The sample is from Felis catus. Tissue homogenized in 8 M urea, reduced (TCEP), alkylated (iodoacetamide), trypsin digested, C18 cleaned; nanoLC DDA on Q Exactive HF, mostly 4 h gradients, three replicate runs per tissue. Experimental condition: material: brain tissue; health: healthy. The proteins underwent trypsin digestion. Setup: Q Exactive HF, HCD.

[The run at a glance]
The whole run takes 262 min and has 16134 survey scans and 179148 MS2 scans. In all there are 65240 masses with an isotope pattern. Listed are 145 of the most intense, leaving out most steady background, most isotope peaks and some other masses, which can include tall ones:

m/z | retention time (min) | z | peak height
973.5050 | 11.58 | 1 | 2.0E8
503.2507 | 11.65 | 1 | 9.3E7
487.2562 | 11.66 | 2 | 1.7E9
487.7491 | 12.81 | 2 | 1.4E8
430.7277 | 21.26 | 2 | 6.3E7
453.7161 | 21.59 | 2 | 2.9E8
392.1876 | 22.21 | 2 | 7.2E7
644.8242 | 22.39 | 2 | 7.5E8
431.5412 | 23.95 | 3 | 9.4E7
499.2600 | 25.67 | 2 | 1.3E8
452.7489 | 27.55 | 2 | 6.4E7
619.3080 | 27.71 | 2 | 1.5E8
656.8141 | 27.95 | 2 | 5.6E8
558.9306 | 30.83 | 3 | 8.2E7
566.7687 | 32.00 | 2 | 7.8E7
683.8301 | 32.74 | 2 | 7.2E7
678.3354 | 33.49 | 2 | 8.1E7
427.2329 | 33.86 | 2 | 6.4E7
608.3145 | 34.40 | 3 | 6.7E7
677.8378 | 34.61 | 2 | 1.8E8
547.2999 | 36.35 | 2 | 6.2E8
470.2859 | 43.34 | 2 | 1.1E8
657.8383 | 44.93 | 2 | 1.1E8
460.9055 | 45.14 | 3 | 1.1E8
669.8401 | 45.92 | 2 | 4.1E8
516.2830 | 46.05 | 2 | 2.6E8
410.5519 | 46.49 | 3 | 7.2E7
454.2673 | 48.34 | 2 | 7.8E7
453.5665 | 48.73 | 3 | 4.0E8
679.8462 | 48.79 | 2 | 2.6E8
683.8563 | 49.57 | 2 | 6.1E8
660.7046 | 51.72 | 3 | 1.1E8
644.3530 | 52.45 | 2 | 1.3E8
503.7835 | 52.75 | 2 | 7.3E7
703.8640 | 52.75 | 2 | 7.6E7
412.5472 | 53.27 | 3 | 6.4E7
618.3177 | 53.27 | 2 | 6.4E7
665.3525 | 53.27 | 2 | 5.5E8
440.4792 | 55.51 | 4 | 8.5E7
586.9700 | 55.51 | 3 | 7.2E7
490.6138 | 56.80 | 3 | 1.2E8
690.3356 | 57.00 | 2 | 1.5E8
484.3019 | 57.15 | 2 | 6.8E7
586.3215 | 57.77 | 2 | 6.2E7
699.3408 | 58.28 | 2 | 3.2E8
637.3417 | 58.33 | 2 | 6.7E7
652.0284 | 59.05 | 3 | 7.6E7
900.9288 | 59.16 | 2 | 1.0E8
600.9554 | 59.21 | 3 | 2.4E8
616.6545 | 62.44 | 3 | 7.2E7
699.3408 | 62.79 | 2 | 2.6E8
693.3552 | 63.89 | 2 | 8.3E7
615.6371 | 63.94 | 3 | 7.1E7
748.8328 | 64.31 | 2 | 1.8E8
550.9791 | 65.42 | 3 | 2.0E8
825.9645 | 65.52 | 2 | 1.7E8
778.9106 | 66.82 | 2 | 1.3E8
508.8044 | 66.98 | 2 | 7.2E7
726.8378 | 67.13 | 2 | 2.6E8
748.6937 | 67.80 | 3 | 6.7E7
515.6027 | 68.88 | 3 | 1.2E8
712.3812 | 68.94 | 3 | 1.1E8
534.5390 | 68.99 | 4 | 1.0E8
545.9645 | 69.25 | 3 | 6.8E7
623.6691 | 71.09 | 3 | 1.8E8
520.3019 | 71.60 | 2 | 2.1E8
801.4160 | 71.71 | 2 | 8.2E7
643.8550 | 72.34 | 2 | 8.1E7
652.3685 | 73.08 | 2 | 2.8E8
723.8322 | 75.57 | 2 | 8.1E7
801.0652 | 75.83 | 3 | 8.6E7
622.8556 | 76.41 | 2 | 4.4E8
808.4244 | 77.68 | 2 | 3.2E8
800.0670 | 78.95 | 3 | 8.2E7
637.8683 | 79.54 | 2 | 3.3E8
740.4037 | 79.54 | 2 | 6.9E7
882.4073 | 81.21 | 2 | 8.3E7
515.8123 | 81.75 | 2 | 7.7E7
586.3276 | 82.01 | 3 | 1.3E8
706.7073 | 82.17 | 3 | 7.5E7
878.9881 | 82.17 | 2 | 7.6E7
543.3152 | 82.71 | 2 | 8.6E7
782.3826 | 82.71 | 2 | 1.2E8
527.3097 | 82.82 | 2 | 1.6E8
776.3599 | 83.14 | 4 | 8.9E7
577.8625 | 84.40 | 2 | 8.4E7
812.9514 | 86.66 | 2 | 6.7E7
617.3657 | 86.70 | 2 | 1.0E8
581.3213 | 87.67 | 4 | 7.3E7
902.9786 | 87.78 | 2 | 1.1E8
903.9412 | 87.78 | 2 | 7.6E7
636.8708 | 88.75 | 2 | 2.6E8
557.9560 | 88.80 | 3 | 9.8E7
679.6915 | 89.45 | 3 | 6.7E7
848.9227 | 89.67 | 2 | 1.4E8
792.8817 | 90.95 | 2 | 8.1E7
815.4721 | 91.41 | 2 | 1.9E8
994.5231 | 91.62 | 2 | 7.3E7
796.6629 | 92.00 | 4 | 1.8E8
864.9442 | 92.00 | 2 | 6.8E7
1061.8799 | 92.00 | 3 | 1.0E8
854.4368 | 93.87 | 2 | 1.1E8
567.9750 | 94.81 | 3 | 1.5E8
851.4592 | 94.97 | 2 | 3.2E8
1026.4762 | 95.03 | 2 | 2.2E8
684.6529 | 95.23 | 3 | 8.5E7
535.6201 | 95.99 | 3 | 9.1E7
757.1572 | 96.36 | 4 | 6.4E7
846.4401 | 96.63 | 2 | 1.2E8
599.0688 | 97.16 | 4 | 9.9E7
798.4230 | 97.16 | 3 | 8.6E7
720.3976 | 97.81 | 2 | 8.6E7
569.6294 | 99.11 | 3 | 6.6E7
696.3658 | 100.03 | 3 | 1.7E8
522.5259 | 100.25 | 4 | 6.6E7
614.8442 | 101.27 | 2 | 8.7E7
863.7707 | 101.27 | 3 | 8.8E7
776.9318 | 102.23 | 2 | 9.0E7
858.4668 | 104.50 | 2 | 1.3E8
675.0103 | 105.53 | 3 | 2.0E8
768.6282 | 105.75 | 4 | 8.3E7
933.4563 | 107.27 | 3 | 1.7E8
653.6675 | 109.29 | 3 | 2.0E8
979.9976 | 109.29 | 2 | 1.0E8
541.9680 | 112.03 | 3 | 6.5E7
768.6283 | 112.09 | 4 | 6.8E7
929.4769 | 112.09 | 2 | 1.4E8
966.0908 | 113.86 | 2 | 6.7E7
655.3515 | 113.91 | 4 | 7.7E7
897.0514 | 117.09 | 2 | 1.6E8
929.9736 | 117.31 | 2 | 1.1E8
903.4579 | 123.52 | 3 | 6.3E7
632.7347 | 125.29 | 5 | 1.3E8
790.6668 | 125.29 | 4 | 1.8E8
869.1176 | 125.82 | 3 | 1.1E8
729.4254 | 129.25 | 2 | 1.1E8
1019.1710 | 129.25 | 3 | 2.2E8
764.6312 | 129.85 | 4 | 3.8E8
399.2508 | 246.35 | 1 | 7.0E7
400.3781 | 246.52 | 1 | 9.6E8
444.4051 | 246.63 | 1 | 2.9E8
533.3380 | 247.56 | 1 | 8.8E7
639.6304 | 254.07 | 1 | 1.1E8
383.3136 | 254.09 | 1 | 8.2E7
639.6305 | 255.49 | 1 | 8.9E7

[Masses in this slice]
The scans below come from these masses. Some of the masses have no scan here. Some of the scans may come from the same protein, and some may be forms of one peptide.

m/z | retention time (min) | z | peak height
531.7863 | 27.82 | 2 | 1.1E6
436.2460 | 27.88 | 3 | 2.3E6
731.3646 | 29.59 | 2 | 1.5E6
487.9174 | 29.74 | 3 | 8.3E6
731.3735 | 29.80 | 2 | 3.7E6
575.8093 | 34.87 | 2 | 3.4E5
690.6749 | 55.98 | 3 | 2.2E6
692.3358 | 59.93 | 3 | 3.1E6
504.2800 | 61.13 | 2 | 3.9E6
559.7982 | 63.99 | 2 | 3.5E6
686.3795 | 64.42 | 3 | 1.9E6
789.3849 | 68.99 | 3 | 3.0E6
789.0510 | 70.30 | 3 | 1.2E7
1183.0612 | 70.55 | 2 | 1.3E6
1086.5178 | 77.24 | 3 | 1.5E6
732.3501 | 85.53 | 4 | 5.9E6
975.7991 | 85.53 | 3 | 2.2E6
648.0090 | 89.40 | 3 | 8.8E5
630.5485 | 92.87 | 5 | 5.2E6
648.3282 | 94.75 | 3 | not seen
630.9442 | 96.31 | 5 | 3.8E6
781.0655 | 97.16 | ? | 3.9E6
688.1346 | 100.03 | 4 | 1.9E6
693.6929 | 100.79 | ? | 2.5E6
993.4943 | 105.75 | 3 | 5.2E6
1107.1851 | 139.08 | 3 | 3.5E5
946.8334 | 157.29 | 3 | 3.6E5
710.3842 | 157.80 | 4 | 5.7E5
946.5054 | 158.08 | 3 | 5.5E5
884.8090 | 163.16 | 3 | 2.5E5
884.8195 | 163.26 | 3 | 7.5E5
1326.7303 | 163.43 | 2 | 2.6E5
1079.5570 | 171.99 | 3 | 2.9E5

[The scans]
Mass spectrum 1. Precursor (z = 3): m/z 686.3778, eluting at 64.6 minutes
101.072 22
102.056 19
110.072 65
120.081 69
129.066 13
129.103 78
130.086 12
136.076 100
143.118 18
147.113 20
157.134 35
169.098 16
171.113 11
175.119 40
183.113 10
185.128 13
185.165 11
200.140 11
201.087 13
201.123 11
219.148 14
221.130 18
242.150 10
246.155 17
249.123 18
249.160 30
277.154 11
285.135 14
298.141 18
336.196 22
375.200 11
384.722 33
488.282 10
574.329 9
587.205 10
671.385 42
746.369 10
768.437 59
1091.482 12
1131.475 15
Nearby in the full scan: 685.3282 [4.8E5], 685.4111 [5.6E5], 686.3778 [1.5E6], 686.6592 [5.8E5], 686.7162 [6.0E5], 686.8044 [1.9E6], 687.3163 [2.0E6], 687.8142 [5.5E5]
Peptide call: LYSEVHFTLAKPPSVVNR [0.90]
What each peak is:
y(1): 175.119
y(5): 574.329
y(6): 671.385
y(6)++: 336.196
y(7): 768.437
y(7)++: 384.722
b(2): 277.154
a(2): 249.160
int(AK): 200.140
int(FT-CO): 221.130
int(FT): 249.123
int(HF): 285.135
Imm-E: 102.056
Imm-H: 110.072
Imm-F: 120.081
Imm-Y: 136.076
Apparently also in the isolation window: AIGAEPAEVQSEEEEIEAR (3+, m/z 686.32): b(2) 185.128, b(3) 242.150, y(2) 246.155, y(3) 375.200, y(4) 488.282, y(6) 746.369, y(9) 1091.482

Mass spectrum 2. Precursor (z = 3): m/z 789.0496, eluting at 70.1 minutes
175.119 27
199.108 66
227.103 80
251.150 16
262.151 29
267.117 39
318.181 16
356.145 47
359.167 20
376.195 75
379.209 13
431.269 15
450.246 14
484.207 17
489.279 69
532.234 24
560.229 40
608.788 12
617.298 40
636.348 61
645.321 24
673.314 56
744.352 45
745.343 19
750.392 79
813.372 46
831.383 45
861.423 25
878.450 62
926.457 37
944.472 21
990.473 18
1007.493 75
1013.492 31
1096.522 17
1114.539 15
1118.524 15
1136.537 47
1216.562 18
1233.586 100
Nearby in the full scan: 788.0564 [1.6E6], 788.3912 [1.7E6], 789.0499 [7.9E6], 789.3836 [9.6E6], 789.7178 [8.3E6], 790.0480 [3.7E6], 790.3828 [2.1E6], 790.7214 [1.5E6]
Peptide call: MYGAHLASISTPEEQNFINSR [0.99]
What each peak is:
y(1): 175.119
y(2): 262.151
y(3): 376.195
y(4): 489.279
y(5): 636.348
y(6): 750.392
y(7): 878.450
y(8): 1007.493
y(9): 1136.537
y(10): 1233.586
y(10)++: 617.298
b(5): 560.229
b(6): 673.314
b(7): 744.352
b(8): 831.383
b(9): 944.472
y(3)-NH3: 359.167
y(7)-NH3: 861.423
y(8)-NH3: 990.473
y(9)-H2O: 1118.524
y(10)-NH3: 1216.562
y(10)-NH3++: 608.788
b(8)-H2O: 813.372
b(9)-H2O: 926.457
b(10)-H2O: 1013.492
b(11)-H2O: 1114.539
a(2): 267.117
a(5): 532.234
a(6): 645.321
int(TP): 199.108
int(PE): 227.103
int(HL): 251.150
int(PEE): 356.145
int(GAHL): 379.209
int(PEEQ): 484.207

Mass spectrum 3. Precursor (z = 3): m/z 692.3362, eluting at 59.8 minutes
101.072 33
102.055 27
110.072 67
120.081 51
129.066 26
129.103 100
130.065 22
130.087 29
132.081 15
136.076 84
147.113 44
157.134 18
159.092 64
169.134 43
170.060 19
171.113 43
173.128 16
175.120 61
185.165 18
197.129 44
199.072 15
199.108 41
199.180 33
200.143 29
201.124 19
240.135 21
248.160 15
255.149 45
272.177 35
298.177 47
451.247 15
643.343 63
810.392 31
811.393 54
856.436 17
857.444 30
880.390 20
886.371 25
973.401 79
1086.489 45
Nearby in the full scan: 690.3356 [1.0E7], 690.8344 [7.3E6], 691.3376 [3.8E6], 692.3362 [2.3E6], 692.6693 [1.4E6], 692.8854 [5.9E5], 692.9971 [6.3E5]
Peptide call: LLDAHEEQNIDSYTEAVK [0.60]
What each peak is:
y(1): 147.113
y(1)-H2O: 129.103
y(1)-NH3: 130.087
a(2): 199.180
Imm-Q: 101.072
Imm-E: 102.055
Imm-H: 110.072
Imm-Y: 136.076

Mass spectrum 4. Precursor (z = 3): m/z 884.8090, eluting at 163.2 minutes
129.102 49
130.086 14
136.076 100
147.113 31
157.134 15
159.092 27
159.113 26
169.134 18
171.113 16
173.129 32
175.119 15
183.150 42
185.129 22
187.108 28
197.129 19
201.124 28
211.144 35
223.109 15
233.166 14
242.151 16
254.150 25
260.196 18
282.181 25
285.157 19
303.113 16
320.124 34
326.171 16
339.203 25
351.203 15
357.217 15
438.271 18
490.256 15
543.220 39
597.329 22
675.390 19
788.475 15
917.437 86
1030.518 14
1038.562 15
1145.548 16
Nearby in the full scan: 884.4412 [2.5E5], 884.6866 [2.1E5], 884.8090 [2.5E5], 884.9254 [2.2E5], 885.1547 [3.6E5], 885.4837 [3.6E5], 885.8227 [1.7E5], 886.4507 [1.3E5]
Peptide call: SVLGVLSGLTVPIASIDIPSGWDVEK [0.90]
What each peak is:
y(1): 147.113
y(4): 490.256
y(8): 917.437
y(9): 1030.518
y(10): 1145.548
b(2): 187.108
b(4): 357.217
y(1)-H2O: 129.102
y(1)-NH3: 130.086
b(3)-H2O: 282.181
b(4)-H2O: 339.203
b(5)-H2O: 438.271
a(2): 159.113
int(DIP): 326.171
int(PSGWD): 543.220
int(PIASID): 597.329
Imm-W: 159.092

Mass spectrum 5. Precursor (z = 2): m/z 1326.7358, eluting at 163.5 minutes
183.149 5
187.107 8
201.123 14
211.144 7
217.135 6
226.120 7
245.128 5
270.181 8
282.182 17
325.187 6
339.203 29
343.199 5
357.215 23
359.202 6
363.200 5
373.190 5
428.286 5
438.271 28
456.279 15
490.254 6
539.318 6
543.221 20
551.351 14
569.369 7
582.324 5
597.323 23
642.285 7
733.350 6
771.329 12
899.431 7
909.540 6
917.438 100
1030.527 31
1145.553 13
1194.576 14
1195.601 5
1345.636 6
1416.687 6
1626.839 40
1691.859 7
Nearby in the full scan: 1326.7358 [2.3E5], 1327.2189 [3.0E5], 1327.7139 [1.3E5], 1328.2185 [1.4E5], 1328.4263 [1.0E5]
Same neutral mass as scan 4, in a different charge state and at about the same time. The peaks in common include that scan's b(2), b(4), y(4), y(8), y(9) and y(10).
Peptide call: SVLGVLSGLTVPIASIDIPSGWDVEK [0.90]
What each peak is:
y(4): 490.254
y(6): 733.350
y(8): 917.438
y(9): 1030.527
y(10): 1145.553
y(13): 1416.687
y(15): 1626.839
b(2): 187.107
b(4): 357.215
b(5): 456.279
b(6): 569.369
y(8)-H2O: 899.431
b(3)-H2O: 282.182
b(4)-H2O: 339.203
b(5)-H2O: 438.271
b(6)-H2O: 551.351
b(10)-H2O: 909.540
a(5): 428.286
int(PI-CO): 183.149
int(LS): 201.123
int(PI): 211.144
int(VLG): 270.181
int(PSGWD): 543.221
int(PIASID): 597.323
int(PSGWDV): 642.285

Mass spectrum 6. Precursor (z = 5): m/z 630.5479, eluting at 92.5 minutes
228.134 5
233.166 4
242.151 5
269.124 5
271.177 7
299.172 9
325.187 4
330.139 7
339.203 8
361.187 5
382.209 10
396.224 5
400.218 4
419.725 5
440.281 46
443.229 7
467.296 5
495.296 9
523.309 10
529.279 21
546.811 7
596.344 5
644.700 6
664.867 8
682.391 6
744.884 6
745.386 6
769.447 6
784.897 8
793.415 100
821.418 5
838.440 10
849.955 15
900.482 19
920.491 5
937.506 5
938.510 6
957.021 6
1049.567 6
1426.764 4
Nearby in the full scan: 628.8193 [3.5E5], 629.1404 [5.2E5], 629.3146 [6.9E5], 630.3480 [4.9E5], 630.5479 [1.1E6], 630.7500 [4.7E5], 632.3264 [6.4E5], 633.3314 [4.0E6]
Peptide call: ISGDAPLQGVLGGALTIPC(cam)HVHYLRPPPGR [0.90]
What each peak is:
y(9)++: 546.811
y(10)++: 596.344
y(11)++: 664.867
y(12)++: 744.884
y(13)++: 793.415
y(13)+++: 529.279
y(14)++: 849.955
y(15)++: 900.482
y(16)++: 957.021
y(19)++: 1049.567
b(10): 938.510
y(13)-NH3++: 784.897
b(9)-H2O: 821.418
b(10)-H2O: 920.491
int(LGG): 228.134
int(LQ): 242.151
int(LQG): 299.172
int(PLQ): 339.203
int(PLQG): 396.224
int(PLQGV): 495.296
y(12)++ M+1: 745.386

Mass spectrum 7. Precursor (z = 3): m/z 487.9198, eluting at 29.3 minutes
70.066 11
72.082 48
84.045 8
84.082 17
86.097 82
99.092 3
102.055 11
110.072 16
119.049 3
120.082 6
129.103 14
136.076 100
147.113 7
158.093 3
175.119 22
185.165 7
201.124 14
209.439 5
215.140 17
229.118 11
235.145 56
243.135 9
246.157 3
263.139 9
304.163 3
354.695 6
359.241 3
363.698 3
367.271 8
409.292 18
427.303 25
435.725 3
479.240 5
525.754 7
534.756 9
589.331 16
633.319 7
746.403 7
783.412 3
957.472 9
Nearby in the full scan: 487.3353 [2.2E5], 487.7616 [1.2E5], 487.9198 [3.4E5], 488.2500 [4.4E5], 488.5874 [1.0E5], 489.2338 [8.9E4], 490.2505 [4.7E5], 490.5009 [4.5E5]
Peptide call: YVIESSGHTELAR [0.99]
What each peak is:
y(1): 175.119
y(2): 246.157
y(3): 359.241
y(5): 589.331
y(6)++: 363.698
y(7): 783.412
y(8)++: 435.725
y(9): 957.472
y(9)++: 479.240
b(2): 263.139
y(1)-NH3: 158.093
y(6)-H2O++: 354.695
y(10)-H2O++: 534.756
a(2): 235.145
int(IE-CO): 215.140
int(IE): 243.135
Imm-V: 72.082
Imm-E-H2O: 84.045
Imm-L/I: 86.097
Imm-E: 102.055
Imm-H: 110.072
Imm-Y: 136.076

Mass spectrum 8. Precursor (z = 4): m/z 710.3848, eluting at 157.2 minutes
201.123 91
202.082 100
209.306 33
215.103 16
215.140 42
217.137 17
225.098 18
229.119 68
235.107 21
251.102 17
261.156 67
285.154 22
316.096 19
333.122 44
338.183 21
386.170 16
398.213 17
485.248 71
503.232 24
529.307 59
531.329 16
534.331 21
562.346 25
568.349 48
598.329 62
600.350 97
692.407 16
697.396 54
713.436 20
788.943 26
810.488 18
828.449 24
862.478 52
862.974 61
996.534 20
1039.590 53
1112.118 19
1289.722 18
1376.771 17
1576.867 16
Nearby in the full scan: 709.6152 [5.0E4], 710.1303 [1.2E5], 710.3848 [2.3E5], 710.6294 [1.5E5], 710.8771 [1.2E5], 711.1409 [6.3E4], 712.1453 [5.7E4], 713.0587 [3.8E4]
Peptide call: GISNMLDVNGLFSLSHITQLVLSHNK with an M+1 precursor [0.55]; alternatively GISNMLDVN(deam)GLFSLSHITQLVLSHNK [0.30]
What each peak is (top candidate):
y(2): 261.156
y(3): 398.213
y(4): 485.248
y(5): 598.329
y(6): 697.396
y(7): 810.488
y(9): 1039.590
y(11): 1289.722
y(12): 1376.771
y(14): 1576.867
y(14)++: 788.943
y(15)++: 862.478
b(5): 503.232
int(NGL): 285.154
int(SNM): 333.122
int(LSH): 338.183
int(DVNG): 386.170
y(15)++ M+1: 862.974

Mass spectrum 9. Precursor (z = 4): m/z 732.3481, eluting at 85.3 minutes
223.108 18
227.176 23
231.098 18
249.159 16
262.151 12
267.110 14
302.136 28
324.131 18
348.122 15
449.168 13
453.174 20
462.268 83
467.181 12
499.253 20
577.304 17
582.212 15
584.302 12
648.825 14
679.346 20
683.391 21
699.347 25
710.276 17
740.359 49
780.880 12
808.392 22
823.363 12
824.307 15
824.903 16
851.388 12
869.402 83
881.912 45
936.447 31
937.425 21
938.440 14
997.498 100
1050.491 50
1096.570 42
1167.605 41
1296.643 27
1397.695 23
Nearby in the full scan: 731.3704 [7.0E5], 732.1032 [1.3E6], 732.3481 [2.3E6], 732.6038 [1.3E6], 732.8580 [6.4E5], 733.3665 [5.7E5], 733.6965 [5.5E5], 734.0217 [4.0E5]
Peptide call: LLDAHEEQNIDSYTEAVKEYDSISR with an M+1 precursor [0.95]
What each peak is:
y(2): 262.151
y(4): 462.268
y(5): 577.304
y(6): 740.359
y(7): 869.402
y(8): 997.498
y(8)++: 499.253
y(9): 1096.570
y(10): 1167.605
y(10)++: 584.302
y(11): 1296.643
y(11)++: 648.825
y(12): 1397.695
y(12)++: 699.347
y(13)++: 780.880
y(15)++: 881.912
y(16)++: 938.440
b(2): 227.176
b(6): 679.346
b(7): 808.392
b(8): 936.447
b(9): 1050.491
y(7)-H2O: 851.388
int(TE): 231.098
int(HE): 267.110
int(TEA): 302.136
int(DAH): 324.131
int(DAHE): 453.174
int(DSYT): 467.181

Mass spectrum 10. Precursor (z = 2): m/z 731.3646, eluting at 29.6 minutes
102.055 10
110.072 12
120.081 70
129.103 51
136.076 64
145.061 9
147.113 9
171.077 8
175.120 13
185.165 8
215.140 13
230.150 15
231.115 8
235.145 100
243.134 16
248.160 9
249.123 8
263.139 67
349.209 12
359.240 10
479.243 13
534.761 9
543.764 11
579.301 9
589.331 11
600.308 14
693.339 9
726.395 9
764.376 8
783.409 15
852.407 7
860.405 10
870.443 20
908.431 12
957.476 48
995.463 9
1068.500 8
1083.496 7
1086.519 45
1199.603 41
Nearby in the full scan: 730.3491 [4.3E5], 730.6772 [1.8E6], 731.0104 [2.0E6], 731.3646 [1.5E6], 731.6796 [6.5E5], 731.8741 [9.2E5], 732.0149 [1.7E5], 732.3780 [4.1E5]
Same neutral mass as scan 7, at another charge and at about the same time. Shared peaks include scan 7's b(2), y(1), y(3), y(5), y(7), y(9) and y(9)++.
Peptide call: YVIESSGHTELAR [0.99]
What each peak is:
y(1): 175.120
y(3): 359.240
y(5): 589.331
y(6): 726.395
y(7): 783.409
y(8): 870.443
y(9): 957.476
y(9)++: 479.243
y(10): 1086.519
y(10)++: 543.764
y(11): 1199.603
y(11)++: 600.308
b(2): 263.139
y(10)-H2O: 1068.500
y(10)-H2O++: 534.761
a(2): 235.145
int(SG): 145.061
int(IE-CO): 215.140
int(IE): 243.134
Imm-E: 102.055
Imm-H: 110.072
Imm-Y: 136.076
Apparently also in the isolation window: TKSENGLEFTSSGSANTETTK (3+, m/z 730.35): y(1) 147.113, b(2) 230.150, y(2) 248.160, y(3) 349.209, y(5) 579.301, y(6) 693.339, y(7) 764.376, y(9) 908.431, y(10) 995.463

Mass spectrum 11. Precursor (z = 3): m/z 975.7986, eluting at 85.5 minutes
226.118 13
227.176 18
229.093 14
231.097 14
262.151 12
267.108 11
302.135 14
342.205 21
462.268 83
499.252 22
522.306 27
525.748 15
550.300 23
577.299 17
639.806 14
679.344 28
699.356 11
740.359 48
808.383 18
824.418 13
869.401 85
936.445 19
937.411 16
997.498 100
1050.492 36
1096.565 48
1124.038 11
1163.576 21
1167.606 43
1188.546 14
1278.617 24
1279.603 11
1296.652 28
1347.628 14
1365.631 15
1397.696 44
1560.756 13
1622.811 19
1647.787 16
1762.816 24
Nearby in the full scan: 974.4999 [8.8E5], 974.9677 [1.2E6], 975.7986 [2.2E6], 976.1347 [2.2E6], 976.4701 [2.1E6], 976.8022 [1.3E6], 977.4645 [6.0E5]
Peptide call: LLDAHEEQNIDSYTEAVKEYDSISR [0.99]
What each peak is:
y(2): 262.151
y(4): 462.268
y(5): 577.299
y(6): 740.359
y(7): 869.401
y(8): 997.498
y(8)++: 499.252
y(9): 1096.565
y(10): 1167.606
y(11): 1296.652
y(12): 1397.696
y(12)++: 699.356
y(13): 1560.756
y(14): 1647.787
y(15): 1762.816
y(19)++: 1124.038
y(20)++: 1188.546
b(2): 227.176
b(3): 342.205
b(5): 550.300
b(6): 679.344
b(7): 808.383
b(8): 936.445
b(9): 1050.492
b(9)++: 525.748
b(10): 1163.576
b(11)++: 639.806
b(12): 1365.631
b(12)-H2O: 1347.628
a(5): 522.306
int(TE): 231.097
int(HE): 267.108
int(TEA): 302.135

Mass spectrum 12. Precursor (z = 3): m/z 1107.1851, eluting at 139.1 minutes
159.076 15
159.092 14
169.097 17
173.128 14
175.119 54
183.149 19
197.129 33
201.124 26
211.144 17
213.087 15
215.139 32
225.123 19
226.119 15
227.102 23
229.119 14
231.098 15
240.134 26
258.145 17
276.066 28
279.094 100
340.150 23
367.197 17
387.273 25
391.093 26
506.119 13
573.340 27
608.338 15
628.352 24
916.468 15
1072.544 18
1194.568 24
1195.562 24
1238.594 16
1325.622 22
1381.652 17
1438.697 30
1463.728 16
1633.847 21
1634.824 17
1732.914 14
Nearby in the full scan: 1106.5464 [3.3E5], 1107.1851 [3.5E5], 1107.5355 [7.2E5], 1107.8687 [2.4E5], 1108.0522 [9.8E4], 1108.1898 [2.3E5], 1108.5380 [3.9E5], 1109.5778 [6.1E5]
Peptide call: ELDC(cam)DDPETEQAALVAVDYINNHVLQGYK [0.60]
What each peak is:
y(3): 367.197
y(5): 608.338
y(9): 1072.544
y(12): 1463.728
y(14): 1633.847
y(15): 1732.914
b(2)-H2O: 225.123
b(3)-H2O: 340.150
a(2): 215.139

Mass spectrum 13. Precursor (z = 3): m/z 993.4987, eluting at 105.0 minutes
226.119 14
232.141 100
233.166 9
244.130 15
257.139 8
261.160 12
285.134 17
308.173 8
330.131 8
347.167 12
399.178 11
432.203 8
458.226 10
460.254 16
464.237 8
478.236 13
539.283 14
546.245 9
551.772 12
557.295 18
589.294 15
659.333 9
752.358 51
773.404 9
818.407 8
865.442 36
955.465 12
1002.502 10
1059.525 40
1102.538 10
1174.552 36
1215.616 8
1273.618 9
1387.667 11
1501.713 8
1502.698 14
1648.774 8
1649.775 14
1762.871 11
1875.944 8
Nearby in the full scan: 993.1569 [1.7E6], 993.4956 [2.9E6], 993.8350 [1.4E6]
Peptide call: DSPIDRLLGEGFSDLFLTDGRIPAAM(ox)R [0.45]
What each peak is:
y(4): 464.237
y(9): 1002.502
b(13): 1387.667
b(14): 1502.698
b(16): 1762.871
b(17): 1875.944

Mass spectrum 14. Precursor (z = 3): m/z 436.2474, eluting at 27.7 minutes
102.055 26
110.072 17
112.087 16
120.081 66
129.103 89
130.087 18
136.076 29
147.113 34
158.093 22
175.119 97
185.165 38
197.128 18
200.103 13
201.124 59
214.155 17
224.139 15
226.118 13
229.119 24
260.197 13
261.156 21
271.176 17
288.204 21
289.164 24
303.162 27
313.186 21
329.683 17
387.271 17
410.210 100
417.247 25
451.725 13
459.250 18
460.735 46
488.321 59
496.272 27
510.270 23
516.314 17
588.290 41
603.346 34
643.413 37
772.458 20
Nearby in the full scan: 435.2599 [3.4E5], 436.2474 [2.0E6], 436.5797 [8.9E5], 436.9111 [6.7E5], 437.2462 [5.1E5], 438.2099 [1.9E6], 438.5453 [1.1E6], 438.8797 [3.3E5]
Peptide call: RRYEVDTVLR [0.99]
What each peak is:
y(1): 175.119
y(2): 288.204
y(3): 387.271
y(4): 488.321
y(5): 603.346
b(4)++: 303.162
b(6)++: 410.210
b(7)++: 460.735
b(8)++: 510.270
y(1)-NH3: 158.093
y(2)-NH3: 271.176
b(3)-NH3: 459.250
b(4)-NH3: 588.290
b(7)-H2O++: 451.725
int(TV): 201.124
int(EV): 229.119
Imm-E: 102.055
Imm-R-NH3: 112.087
Imm-Y: 136.076

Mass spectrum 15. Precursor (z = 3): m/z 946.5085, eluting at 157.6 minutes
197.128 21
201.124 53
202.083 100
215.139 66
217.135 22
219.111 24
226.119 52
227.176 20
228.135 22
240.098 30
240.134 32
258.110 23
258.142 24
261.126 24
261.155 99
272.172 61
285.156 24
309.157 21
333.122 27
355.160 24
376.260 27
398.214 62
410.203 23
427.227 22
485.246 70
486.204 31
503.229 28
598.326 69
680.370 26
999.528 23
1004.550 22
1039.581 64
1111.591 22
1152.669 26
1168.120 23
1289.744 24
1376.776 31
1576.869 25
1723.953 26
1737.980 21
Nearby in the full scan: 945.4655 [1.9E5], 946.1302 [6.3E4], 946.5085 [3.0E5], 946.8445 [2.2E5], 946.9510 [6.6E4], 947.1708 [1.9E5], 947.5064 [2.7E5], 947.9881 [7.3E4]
Peptide call: GISNMLDVNGLFSLSHITQLVLSHNK [0.99]
What each peak is:
y(2): 261.155
y(3): 398.214
y(4): 485.246
y(5): 598.326
y(9): 1039.581
y(10): 1152.669
y(11): 1289.744
y(12): 1376.776
y(14): 1576.869
y(15): 1723.953
y(18)++: 1004.550
y(20)++: 1111.591
y(21)++: 1168.120
b(3): 258.142
b(5): 503.229
y(6)-NH3: 680.370
b(3)-H2O: 240.134
b(4)-NH3: 355.160
b(5)-NH3: 486.204
int(IT-H2O): 197.128
int(IS): 201.124
int(SN): 202.083
int(IT): 215.139
int(NGL): 285.156
int(SNM): 333.122

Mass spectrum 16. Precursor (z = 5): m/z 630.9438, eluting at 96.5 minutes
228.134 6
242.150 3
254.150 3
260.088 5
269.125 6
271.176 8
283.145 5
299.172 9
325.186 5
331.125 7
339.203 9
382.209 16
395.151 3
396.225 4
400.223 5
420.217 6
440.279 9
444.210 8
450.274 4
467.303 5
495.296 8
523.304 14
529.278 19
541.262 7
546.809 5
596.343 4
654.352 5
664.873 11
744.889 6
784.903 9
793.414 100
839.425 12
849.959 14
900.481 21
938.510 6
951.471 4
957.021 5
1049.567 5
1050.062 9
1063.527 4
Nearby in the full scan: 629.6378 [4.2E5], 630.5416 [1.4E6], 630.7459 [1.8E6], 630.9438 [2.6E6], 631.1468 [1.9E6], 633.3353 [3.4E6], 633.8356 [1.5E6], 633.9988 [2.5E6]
Peptide call: ISGDAPLQGVLGGALTIPC(cam)HVHYLRPPPGR with an M+2 precursor [0.98]
What each peak is:
y(5): 523.304
y(9)++: 546.809
y(10)++: 596.343
y(11)++: 664.873
y(12)++: 744.889
y(13)++: 793.414
y(13)+++: 529.278
y(14)++: 849.959
y(15)++: 900.481
y(16)++: 957.021
y(19)++: 1049.567
b(5): 444.210
b(6): 541.262
b(7): 654.352
b(9): 839.425
y(13)-NH3++: 784.903
int(LGG): 228.134
int(LQ): 242.150
int(SGD): 260.088
int(LQG): 299.172
int(SGDA): 331.125
int(PLQ): 339.203
int(PC(cam)H): 395.151
int(PLQG): 396.225
int(PLQGV): 495.296
y(19)++ M+1: 1050.062

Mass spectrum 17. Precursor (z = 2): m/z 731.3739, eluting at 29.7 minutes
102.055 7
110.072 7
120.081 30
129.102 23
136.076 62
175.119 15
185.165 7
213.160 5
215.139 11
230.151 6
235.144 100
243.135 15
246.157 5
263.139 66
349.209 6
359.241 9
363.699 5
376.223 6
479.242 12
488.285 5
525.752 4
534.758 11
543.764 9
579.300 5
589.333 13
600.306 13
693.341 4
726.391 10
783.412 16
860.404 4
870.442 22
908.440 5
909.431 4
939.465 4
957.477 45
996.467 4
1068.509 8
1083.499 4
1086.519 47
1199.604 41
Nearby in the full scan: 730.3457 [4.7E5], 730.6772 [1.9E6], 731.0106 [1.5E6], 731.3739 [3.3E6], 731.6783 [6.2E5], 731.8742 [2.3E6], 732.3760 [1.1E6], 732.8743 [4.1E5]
Same neutral mass as scan 7, at another charge and at about the same time. The peaks in common include scan 7's y(1), y(2), y(3), y(5), y(6)++, y(7), y(9) and y(9)++.
Peptide call: YVIESSGHTELAR [0.99]
What each peak is:
y(1): 175.119
y(2): 246.157
y(3): 359.241
y(4): 488.285
y(5): 589.333
y(6): 726.391
y(6)++: 363.699
y(7): 783.412
y(8): 870.442
y(9): 957.477
y(9)++: 479.242
y(10): 1086.519
y(10)++: 543.764
y(11): 1199.604
y(11)++: 600.306
b(2): 263.139
b(3): 376.223
y(9)-H2O: 939.465
y(10)-H2O: 1068.509
y(10)-H2O++: 534.758
a(2): 235.144
int(VI-CO): 185.165
int(VI): 213.160
int(IE-CO): 215.139
int(IE): 243.135
Imm-E: 102.055
Imm-H: 110.072
Imm-Y: 136.076
Apparently also in the isolation window: TKSENGLEFTSSGSANTETTK (3+, m/z 730.35): b(2) 230.151, y(3) 349.209, y(5) 579.300, y(6) 693.341, y(9) 908.440

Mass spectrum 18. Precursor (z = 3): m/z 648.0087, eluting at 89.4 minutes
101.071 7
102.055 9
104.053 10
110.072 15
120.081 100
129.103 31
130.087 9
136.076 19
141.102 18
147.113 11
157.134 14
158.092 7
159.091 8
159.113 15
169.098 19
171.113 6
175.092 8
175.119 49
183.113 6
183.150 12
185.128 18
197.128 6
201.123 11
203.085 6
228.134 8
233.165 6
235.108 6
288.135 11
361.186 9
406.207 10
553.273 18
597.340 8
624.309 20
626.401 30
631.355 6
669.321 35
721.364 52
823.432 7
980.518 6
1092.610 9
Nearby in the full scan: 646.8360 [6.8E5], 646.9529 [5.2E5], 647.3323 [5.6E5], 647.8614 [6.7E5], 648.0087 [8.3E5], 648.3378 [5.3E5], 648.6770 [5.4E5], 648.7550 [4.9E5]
Peptide call: LAVQKYEELFPAFSGSR [0.90]
What each peak is:
y(1): 175.119
y(4): 406.207
y(5): 553.273
y(6): 624.309
y(7): 721.364
y(7)++: 361.186
b(2): 185.128
y(1)-NH3: 158.092
a(2): 157.134
int(PA-CO): 141.102
int(PA): 169.098
int(AV): 171.113
int(VQ): 228.134
int(FS): 235.108
Imm-Q: 101.071
Imm-E: 102.055
Imm-F: 120.081
Imm-Y: 136.076

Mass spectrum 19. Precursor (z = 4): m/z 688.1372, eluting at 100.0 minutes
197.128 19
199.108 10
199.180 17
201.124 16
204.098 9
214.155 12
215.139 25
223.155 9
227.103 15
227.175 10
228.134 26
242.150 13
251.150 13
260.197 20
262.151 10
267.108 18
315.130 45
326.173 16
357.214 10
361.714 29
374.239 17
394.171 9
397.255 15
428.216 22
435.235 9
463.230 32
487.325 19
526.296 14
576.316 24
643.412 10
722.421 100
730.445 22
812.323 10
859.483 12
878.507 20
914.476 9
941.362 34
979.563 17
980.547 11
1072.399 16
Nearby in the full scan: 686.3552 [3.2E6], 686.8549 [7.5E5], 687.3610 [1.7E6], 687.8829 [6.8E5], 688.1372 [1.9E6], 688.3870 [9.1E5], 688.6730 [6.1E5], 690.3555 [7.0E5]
Peptide call: DAQLITVDEKLDITTLTGVPVEHIK with an M+1 precursor [0.90]
What each peak is:
y(2): 260.197
y(3): 397.255
y(4): 526.296
y(6): 722.421
y(6)++: 361.714
y(8): 878.507
y(9): 979.563
b(3): 315.130
b(4): 428.216
int(PVE): 326.173
int(KLD): 357.214
int(PVEH): 463.230
int(PVEHI): 576.316

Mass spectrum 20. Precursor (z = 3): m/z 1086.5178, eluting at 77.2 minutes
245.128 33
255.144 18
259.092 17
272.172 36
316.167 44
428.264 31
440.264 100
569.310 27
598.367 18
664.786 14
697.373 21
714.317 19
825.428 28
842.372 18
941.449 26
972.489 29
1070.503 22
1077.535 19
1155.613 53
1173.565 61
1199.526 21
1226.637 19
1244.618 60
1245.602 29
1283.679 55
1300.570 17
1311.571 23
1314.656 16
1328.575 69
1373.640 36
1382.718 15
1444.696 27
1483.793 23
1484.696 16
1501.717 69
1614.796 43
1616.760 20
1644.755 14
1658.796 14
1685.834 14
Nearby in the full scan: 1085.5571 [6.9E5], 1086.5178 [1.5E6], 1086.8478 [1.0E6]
Peptide call: QRDQGEAGVEEEPFALGAEASNFQQEPAPR [0.99]
What each peak is:
y(2): 272.172
y(4): 440.264
y(5): 569.310
y(6): 697.373
y(7): 825.428
y(8): 972.489
y(10): 1173.565
y(11): 1244.618
y(12): 1373.640
y(13): 1444.696
y(14): 1501.717
y(15): 1614.796
y(16): 1685.834
b(6): 714.317
b(8): 842.372
b(9): 941.449
b(10): 1070.503
b(11): 1199.526
b(12): 1328.575
b(12)++: 664.786
y(2)-NH3: 255.144
y(14)-NH3: 1484.696
b(12)-NH3: 1311.571
int(PF): 245.128
int(EE): 259.092
int(PFA): 316.167

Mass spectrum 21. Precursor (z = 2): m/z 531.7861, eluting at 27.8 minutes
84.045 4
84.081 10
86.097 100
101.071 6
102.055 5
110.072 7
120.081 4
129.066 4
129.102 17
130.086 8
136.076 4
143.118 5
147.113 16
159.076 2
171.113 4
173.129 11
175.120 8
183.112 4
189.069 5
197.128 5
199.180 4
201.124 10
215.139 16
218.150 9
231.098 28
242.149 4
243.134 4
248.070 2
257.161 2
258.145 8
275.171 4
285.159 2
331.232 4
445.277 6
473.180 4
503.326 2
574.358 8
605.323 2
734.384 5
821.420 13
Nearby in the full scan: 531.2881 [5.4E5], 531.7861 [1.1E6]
Peptide call: AGLSC(cam)ATAIAK [0.99]
What each peak is:
y(1): 147.113
y(2): 218.150
y(3): 331.232
y(5): 503.326
y(6): 574.358
y(7): 734.384
y(8): 821.420
b(2): 129.066
b(3): 242.149
y(1)-H2O: 129.102
y(1)-NH3: 130.086
y(2)-NH3: 201.124
a(2): 101.071
int(GL-CO): 143.118
int(GL): 171.113
int(SC(cam)): 248.070
int(GLS): 258.145
Imm-K-NH3: 84.081
Imm-L/I: 86.097

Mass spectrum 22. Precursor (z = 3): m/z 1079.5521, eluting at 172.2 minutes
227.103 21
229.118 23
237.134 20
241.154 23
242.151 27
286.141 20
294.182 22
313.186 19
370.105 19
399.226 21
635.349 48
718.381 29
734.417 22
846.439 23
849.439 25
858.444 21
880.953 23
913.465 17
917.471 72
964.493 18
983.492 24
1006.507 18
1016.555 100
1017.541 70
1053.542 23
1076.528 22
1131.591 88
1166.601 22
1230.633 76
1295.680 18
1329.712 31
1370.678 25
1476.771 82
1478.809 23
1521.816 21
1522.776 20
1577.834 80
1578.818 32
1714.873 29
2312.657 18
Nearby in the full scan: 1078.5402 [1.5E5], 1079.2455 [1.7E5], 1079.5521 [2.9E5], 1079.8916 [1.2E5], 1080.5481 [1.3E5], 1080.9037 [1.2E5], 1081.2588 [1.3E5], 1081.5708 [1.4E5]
Peptide call: IDLGVHVDGFIAN(deam)VAHTFVVDVAQGTQVTGR [0.40]
What each peak is:
y(7): 718.381
y(8): 846.439
y(9): 917.471
y(10): 1016.555
y(11): 1131.591
y(12): 1230.633
y(13): 1329.712
y(14): 1476.771
y(15): 1577.834
y(16): 1714.873
b(2): 229.118
b(4): 399.226
b(6): 635.349
b(7): 734.417
b(8): 849.439
b(10): 1053.542
b(11): 1166.601
b(15): 1522.776
b(17)++: 880.953
int(VH): 237.134
int(DLG): 286.141

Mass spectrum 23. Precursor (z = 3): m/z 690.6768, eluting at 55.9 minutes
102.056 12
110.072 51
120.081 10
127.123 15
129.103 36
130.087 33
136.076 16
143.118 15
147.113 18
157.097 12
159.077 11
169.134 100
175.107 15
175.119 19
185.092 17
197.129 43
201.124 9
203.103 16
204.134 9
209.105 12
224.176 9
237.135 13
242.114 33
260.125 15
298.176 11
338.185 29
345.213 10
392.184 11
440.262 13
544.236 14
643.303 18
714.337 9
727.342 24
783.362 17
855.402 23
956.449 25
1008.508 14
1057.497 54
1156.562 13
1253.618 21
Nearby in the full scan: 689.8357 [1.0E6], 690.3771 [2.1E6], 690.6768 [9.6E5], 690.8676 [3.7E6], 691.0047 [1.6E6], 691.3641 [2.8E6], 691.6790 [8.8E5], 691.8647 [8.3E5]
Peptide call: HAFMGVASVESASGEAVHVGK [0.90]
What each peak is:
y(1): 147.113
y(2): 204.134
y(4): 440.262
b(2): 209.105
b(5): 544.236
b(6): 643.303
b(7): 714.337
y(1)-H2O: 129.103
y(1)-NH3: 130.087
b(8)-H2O: 783.362
b(8)-H2O++: 392.184
Imm-E: 102.056
Imm-H: 110.072
Imm-F: 120.081

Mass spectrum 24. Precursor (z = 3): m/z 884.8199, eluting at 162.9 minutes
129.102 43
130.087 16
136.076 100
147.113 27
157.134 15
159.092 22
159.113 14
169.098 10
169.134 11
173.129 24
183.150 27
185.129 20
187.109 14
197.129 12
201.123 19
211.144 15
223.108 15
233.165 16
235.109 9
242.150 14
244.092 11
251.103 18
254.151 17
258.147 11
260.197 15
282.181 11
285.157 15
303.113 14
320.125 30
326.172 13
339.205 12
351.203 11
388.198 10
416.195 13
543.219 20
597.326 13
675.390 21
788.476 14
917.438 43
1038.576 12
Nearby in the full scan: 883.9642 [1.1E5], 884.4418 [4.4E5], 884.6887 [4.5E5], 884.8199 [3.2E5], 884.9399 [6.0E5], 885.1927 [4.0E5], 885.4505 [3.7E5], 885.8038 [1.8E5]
Same precursor as scan 4 and at about the same time. Recurring here: scan 4's b(2), y(1) and y(8).
Peptide call: SVLGVLSGLTVPIASIDIPSGWDVEK [0.60]
What each peak is:
y(1): 147.113
y(8): 917.438
b(2): 187.109
y(1)-H2O: 129.102
y(1)-NH3: 130.087
y(2)-H2O: 258.147
b(2)-H2O: 169.098
b(3)-H2O: 282.181
b(4)-H2O: 339.205
a(2): 159.113
int(DIP): 326.172
int(PSGWD): 543.219
int(PIASID): 597.326
Imm-W: 159.092

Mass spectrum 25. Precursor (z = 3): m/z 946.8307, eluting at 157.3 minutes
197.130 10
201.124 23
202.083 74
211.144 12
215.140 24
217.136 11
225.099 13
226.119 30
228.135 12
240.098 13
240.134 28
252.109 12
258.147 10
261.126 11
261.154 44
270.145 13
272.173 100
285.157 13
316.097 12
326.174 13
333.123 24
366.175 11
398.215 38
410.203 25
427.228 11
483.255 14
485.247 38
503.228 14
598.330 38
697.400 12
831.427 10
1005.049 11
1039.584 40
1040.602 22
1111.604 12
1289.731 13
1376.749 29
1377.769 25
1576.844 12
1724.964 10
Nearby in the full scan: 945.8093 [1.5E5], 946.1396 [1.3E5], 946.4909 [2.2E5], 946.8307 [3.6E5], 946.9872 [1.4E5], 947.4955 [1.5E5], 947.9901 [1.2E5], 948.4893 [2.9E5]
Compared with scan 15, this peptide measures about 0.97 Da heavier. Recurring here: that scan's b(5), y(2), y(3), y(4), y(5), y(9), y(11) and y(12). Shifted by that mass, divided by the ion's charge: scan 15's y(18)++ to 1005.049.
Peptide call: GISNMLDVN(deam)GLFSLSHITQLVLSHNK [0.70]; alternatively GISNMLDVNGLFSLSHITQLVLSHNK with an M+1 precursor [0.20]
What each peak is (top candidate):
y(2): 261.154
y(3): 398.215
y(4): 485.247
y(5): 598.330
y(6): 697.400
y(9): 1039.584
y(11): 1289.731
y(12): 1376.749
y(18)++: 1005.049
b(3): 258.147
b(5): 503.228
b(3)-H2O: 240.134
int(SNM): 333.123

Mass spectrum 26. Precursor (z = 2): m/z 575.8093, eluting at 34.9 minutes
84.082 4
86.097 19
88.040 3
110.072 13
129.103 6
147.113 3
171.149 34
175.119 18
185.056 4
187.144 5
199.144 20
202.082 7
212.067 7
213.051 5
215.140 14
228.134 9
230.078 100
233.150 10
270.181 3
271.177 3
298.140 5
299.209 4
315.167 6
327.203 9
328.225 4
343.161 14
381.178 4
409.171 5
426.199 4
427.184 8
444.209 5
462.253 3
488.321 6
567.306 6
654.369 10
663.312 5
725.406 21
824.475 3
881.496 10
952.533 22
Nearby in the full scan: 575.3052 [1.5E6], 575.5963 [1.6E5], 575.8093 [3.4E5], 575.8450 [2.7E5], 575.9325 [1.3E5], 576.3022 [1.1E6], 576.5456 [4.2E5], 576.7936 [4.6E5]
Peptide call: RYEVDTVLR [0.90]
What each peak is:
y(1): 175.119
y(4): 488.321
b(5): 663.312
y(2)-NH3: 271.177
prec-NH3++: 567.306
Imm-L/I: 86.097
Imm-D: 88.040

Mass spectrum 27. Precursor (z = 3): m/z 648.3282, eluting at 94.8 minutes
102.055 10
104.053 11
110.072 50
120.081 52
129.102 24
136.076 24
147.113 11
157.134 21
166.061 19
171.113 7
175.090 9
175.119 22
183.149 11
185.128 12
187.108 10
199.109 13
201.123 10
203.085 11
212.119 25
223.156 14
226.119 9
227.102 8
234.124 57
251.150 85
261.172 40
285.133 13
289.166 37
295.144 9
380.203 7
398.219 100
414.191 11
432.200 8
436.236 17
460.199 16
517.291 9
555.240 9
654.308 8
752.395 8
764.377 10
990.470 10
Peptide call: VSPGAAEEVLPEWASC(cam)LK [0.60]
What each peak is:
y(1): 147.113
y(6): 764.377
y(8): 990.470
b(2): 187.108
y(1)-H2O: 129.102
Imm-E: 102.055

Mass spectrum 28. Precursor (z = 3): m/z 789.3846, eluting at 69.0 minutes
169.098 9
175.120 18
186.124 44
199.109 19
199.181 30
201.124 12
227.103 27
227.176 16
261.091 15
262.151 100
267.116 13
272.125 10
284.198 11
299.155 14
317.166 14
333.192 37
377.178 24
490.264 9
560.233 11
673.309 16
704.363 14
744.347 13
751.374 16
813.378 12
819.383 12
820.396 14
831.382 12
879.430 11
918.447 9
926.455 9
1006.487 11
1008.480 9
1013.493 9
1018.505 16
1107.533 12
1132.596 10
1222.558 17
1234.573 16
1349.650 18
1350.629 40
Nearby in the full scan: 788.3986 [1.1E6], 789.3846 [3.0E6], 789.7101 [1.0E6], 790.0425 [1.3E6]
Against scan 2, the neutral mass is about 1.00 Da heavier. Shared peaks include that scan's b(5), b(6), b(7), b(8), y(1) and y(2). Shifted by that mass: that scan's y(8) to 1008.480, y(10) to 1234.573.
Peptide call: MYGAHLASISTPEEQNFIN(deam)SR [0.99]
What each peak is:
y(1): 175.120
y(2): 262.151
y(3): 377.178
y(4): 490.264
y(6): 751.374
y(7): 879.430
y(8): 1008.480
y(10): 1234.573
b(5): 560.233
b(6): 673.309
b(7): 744.347
b(8): 831.382
b(8)-H2O: 813.378
b(9)-H2O: 926.455
b(10)-H2O: 1013.493
a(2): 267.116
int(TP): 199.109
int(SI): 201.124
int(PE): 227.103

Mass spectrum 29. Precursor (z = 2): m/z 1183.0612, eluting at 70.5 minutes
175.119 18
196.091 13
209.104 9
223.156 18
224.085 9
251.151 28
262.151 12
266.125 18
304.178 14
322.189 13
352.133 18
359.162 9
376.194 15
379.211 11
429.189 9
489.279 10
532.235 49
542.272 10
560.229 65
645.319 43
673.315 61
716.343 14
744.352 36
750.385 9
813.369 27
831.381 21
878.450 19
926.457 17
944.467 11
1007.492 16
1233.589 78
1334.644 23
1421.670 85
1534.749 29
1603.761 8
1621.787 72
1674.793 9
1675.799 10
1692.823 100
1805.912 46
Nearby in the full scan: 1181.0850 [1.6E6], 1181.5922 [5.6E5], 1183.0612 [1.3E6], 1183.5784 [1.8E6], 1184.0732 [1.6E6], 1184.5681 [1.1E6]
Same neutral mass as scan 2, in a different charge state and at about the same time. Shared peaks include that scan's y(1), y(2), y(3), y(4), y(6), y(7), y(8) and y(10).
Peptide call: MYGAHLASISTPEEQNFINSR [0.99]
What each peak is:
y(1): 175.119
y(2): 262.151
y(3): 376.194
y(4): 489.279
y(6): 750.385
y(7): 878.450
y(8): 1007.492
y(10): 1233.589
y(11): 1334.644
y(12): 1421.670
y(13): 1534.749
y(14): 1621.787
y(15): 1692.823
y(16): 1805.912
b(3): 352.133
b(5): 560.229
b(6): 673.315
b(7): 744.352
b(8): 831.381
b(9): 944.467
y(14)-H2O: 1603.761
y(15)-NH3: 1675.799
b(8)-H2O: 813.369
b(9)-H2O: 926.457
a(5): 532.235
a(6): 645.319
int(AH): 209.104
int(HL-CO): 223.156
int(HL): 251.151
int(GAH): 266.125
int(AHL): 322.189
int(GAHL): 379.211
int(YGAH): 429.189

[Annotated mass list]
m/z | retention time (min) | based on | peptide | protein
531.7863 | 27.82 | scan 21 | AGLSC(cam)ATAIAK | NAXE
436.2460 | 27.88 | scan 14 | RRYEVDTVLR | BCAN
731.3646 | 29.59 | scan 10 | YVIESSGHTELAR | SYNPO
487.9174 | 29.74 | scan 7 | YVIESSGHTELAR | SYNPO
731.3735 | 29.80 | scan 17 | YVIESSGHTELAR | SYNPO
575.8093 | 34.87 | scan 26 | RYEVDTVLR | BCAN
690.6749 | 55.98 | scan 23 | HAFMGVASVESASGEAVHVGK | AHSG
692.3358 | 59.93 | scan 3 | LLDAHEEQNIDSYTEAVK (uncertain) | NAPA, if the peptide is right
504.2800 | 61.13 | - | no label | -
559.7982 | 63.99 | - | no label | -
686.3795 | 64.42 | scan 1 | LYSEVHFTLAKPPSVVNR | SYNPO
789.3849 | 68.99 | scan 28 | MYGAHLASISTPEEQNFIN(deam)SR | BCAN
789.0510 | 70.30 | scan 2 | MYGAHLASISTPEEQNFINSR | BCAN
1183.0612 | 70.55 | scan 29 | MYGAHLASISTPEEQNFINSR | BCAN
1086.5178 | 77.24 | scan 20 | QRDQGEAGVEEEPFALGAEASNFQQEPAPR | SYNPO
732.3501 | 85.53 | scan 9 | LLDAHEEQNIDSYTEAVKEYDSISR with an M+1 precursor | NAPA
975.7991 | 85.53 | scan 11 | LLDAHEEQNIDSYTEAVKEYDSISR | NAPA
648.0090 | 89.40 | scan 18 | LAVQKYEELFPAFSGSR | NAPA
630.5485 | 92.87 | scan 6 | ISGDAPLQGVLGGALTIPC(cam)HVHYLRPPPGR | BCAN
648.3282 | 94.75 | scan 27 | VSPGAAEEVLPEWASC(cam)LK (uncertain) | SYNPO, if the peptide is right
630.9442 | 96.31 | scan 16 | ISGDAPLQGVLGGALTIPC(cam)HVHYLRPPPGR with an M+2 precursor | BCAN
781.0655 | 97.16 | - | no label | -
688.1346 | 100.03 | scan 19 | DAQLITVDEKLDITTLTGVPVEHIK with an M+1 precursor | NDUFS4
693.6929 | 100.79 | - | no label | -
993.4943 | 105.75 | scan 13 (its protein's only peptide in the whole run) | DSPIDRLLGEGFSDLFLTDGRIPAAM(ox)R (only a guess) | PCDH18, if the peptide is right (rests on one peptide)
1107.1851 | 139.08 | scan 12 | ELDC(cam)DDPETEQAALVAVDYINNHVLQGYK (uncertain) | AHSG, if the peptide is right
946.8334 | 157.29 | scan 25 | GISNMLDVN(deam)GLFSLSHITQLVLSHNK (uncertain) | RSU1
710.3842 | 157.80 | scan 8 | GISNMLDVNGLFSLSHITQLVLSHNK with an M+1 precursor (uncertain) | RSU1
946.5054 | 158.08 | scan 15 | GISNMLDVNGLFSLSHITQLVLSHNK | RSU1
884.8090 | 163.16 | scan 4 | SVLGVLSGLTVPIASIDIPSGWDVEK | NAXE
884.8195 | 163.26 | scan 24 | SVLGVLSGLTVPIASIDIPSGWDVEK (uncertain) | NAXE, if the peptide is right
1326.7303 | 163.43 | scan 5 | SVLGVLSGLTVPIASIDIPSGWDVEK | NAXE
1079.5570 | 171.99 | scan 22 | IDLGVHVDGFIAN(deam)VAHTFVVDVAQGTQVTGR (only a guess) | PA2G4, if the peptide is right

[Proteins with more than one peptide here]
- Scans 1, 7, 10, 17 and 20: 3 peptides of Synaptopodin (SYNPO, A0ABI7YFN8). These scans cover residues 217-234, 404-433 and 490-502 of its 680 residues. Scan 27 may belong here too.
- Scans 2, 6, 14, 16, 26, 28 and 29: 4 peptides of Brevican core protein (BCAN, A0ABI7WQN2). These scans cover residues 48-77, 716-736 and 830-839 of its 908 residues.
- Scans 4, 5 and 21: 2 peptides of NAD(P)H-hydrate epimerase (NAXE, A0ABI7X5R1). These scans cover residues 200-210 and 315-340 of its 401 residues. Scan 24 may belong here too.
- Scans 9, 11 and 18: 2 peptides of NSF attachment protein alpha (NAPA, A0ABI8AAY4). These scans cover residues 223-239 and 247-271 of its 295 residues. Scan 3 may belong here too.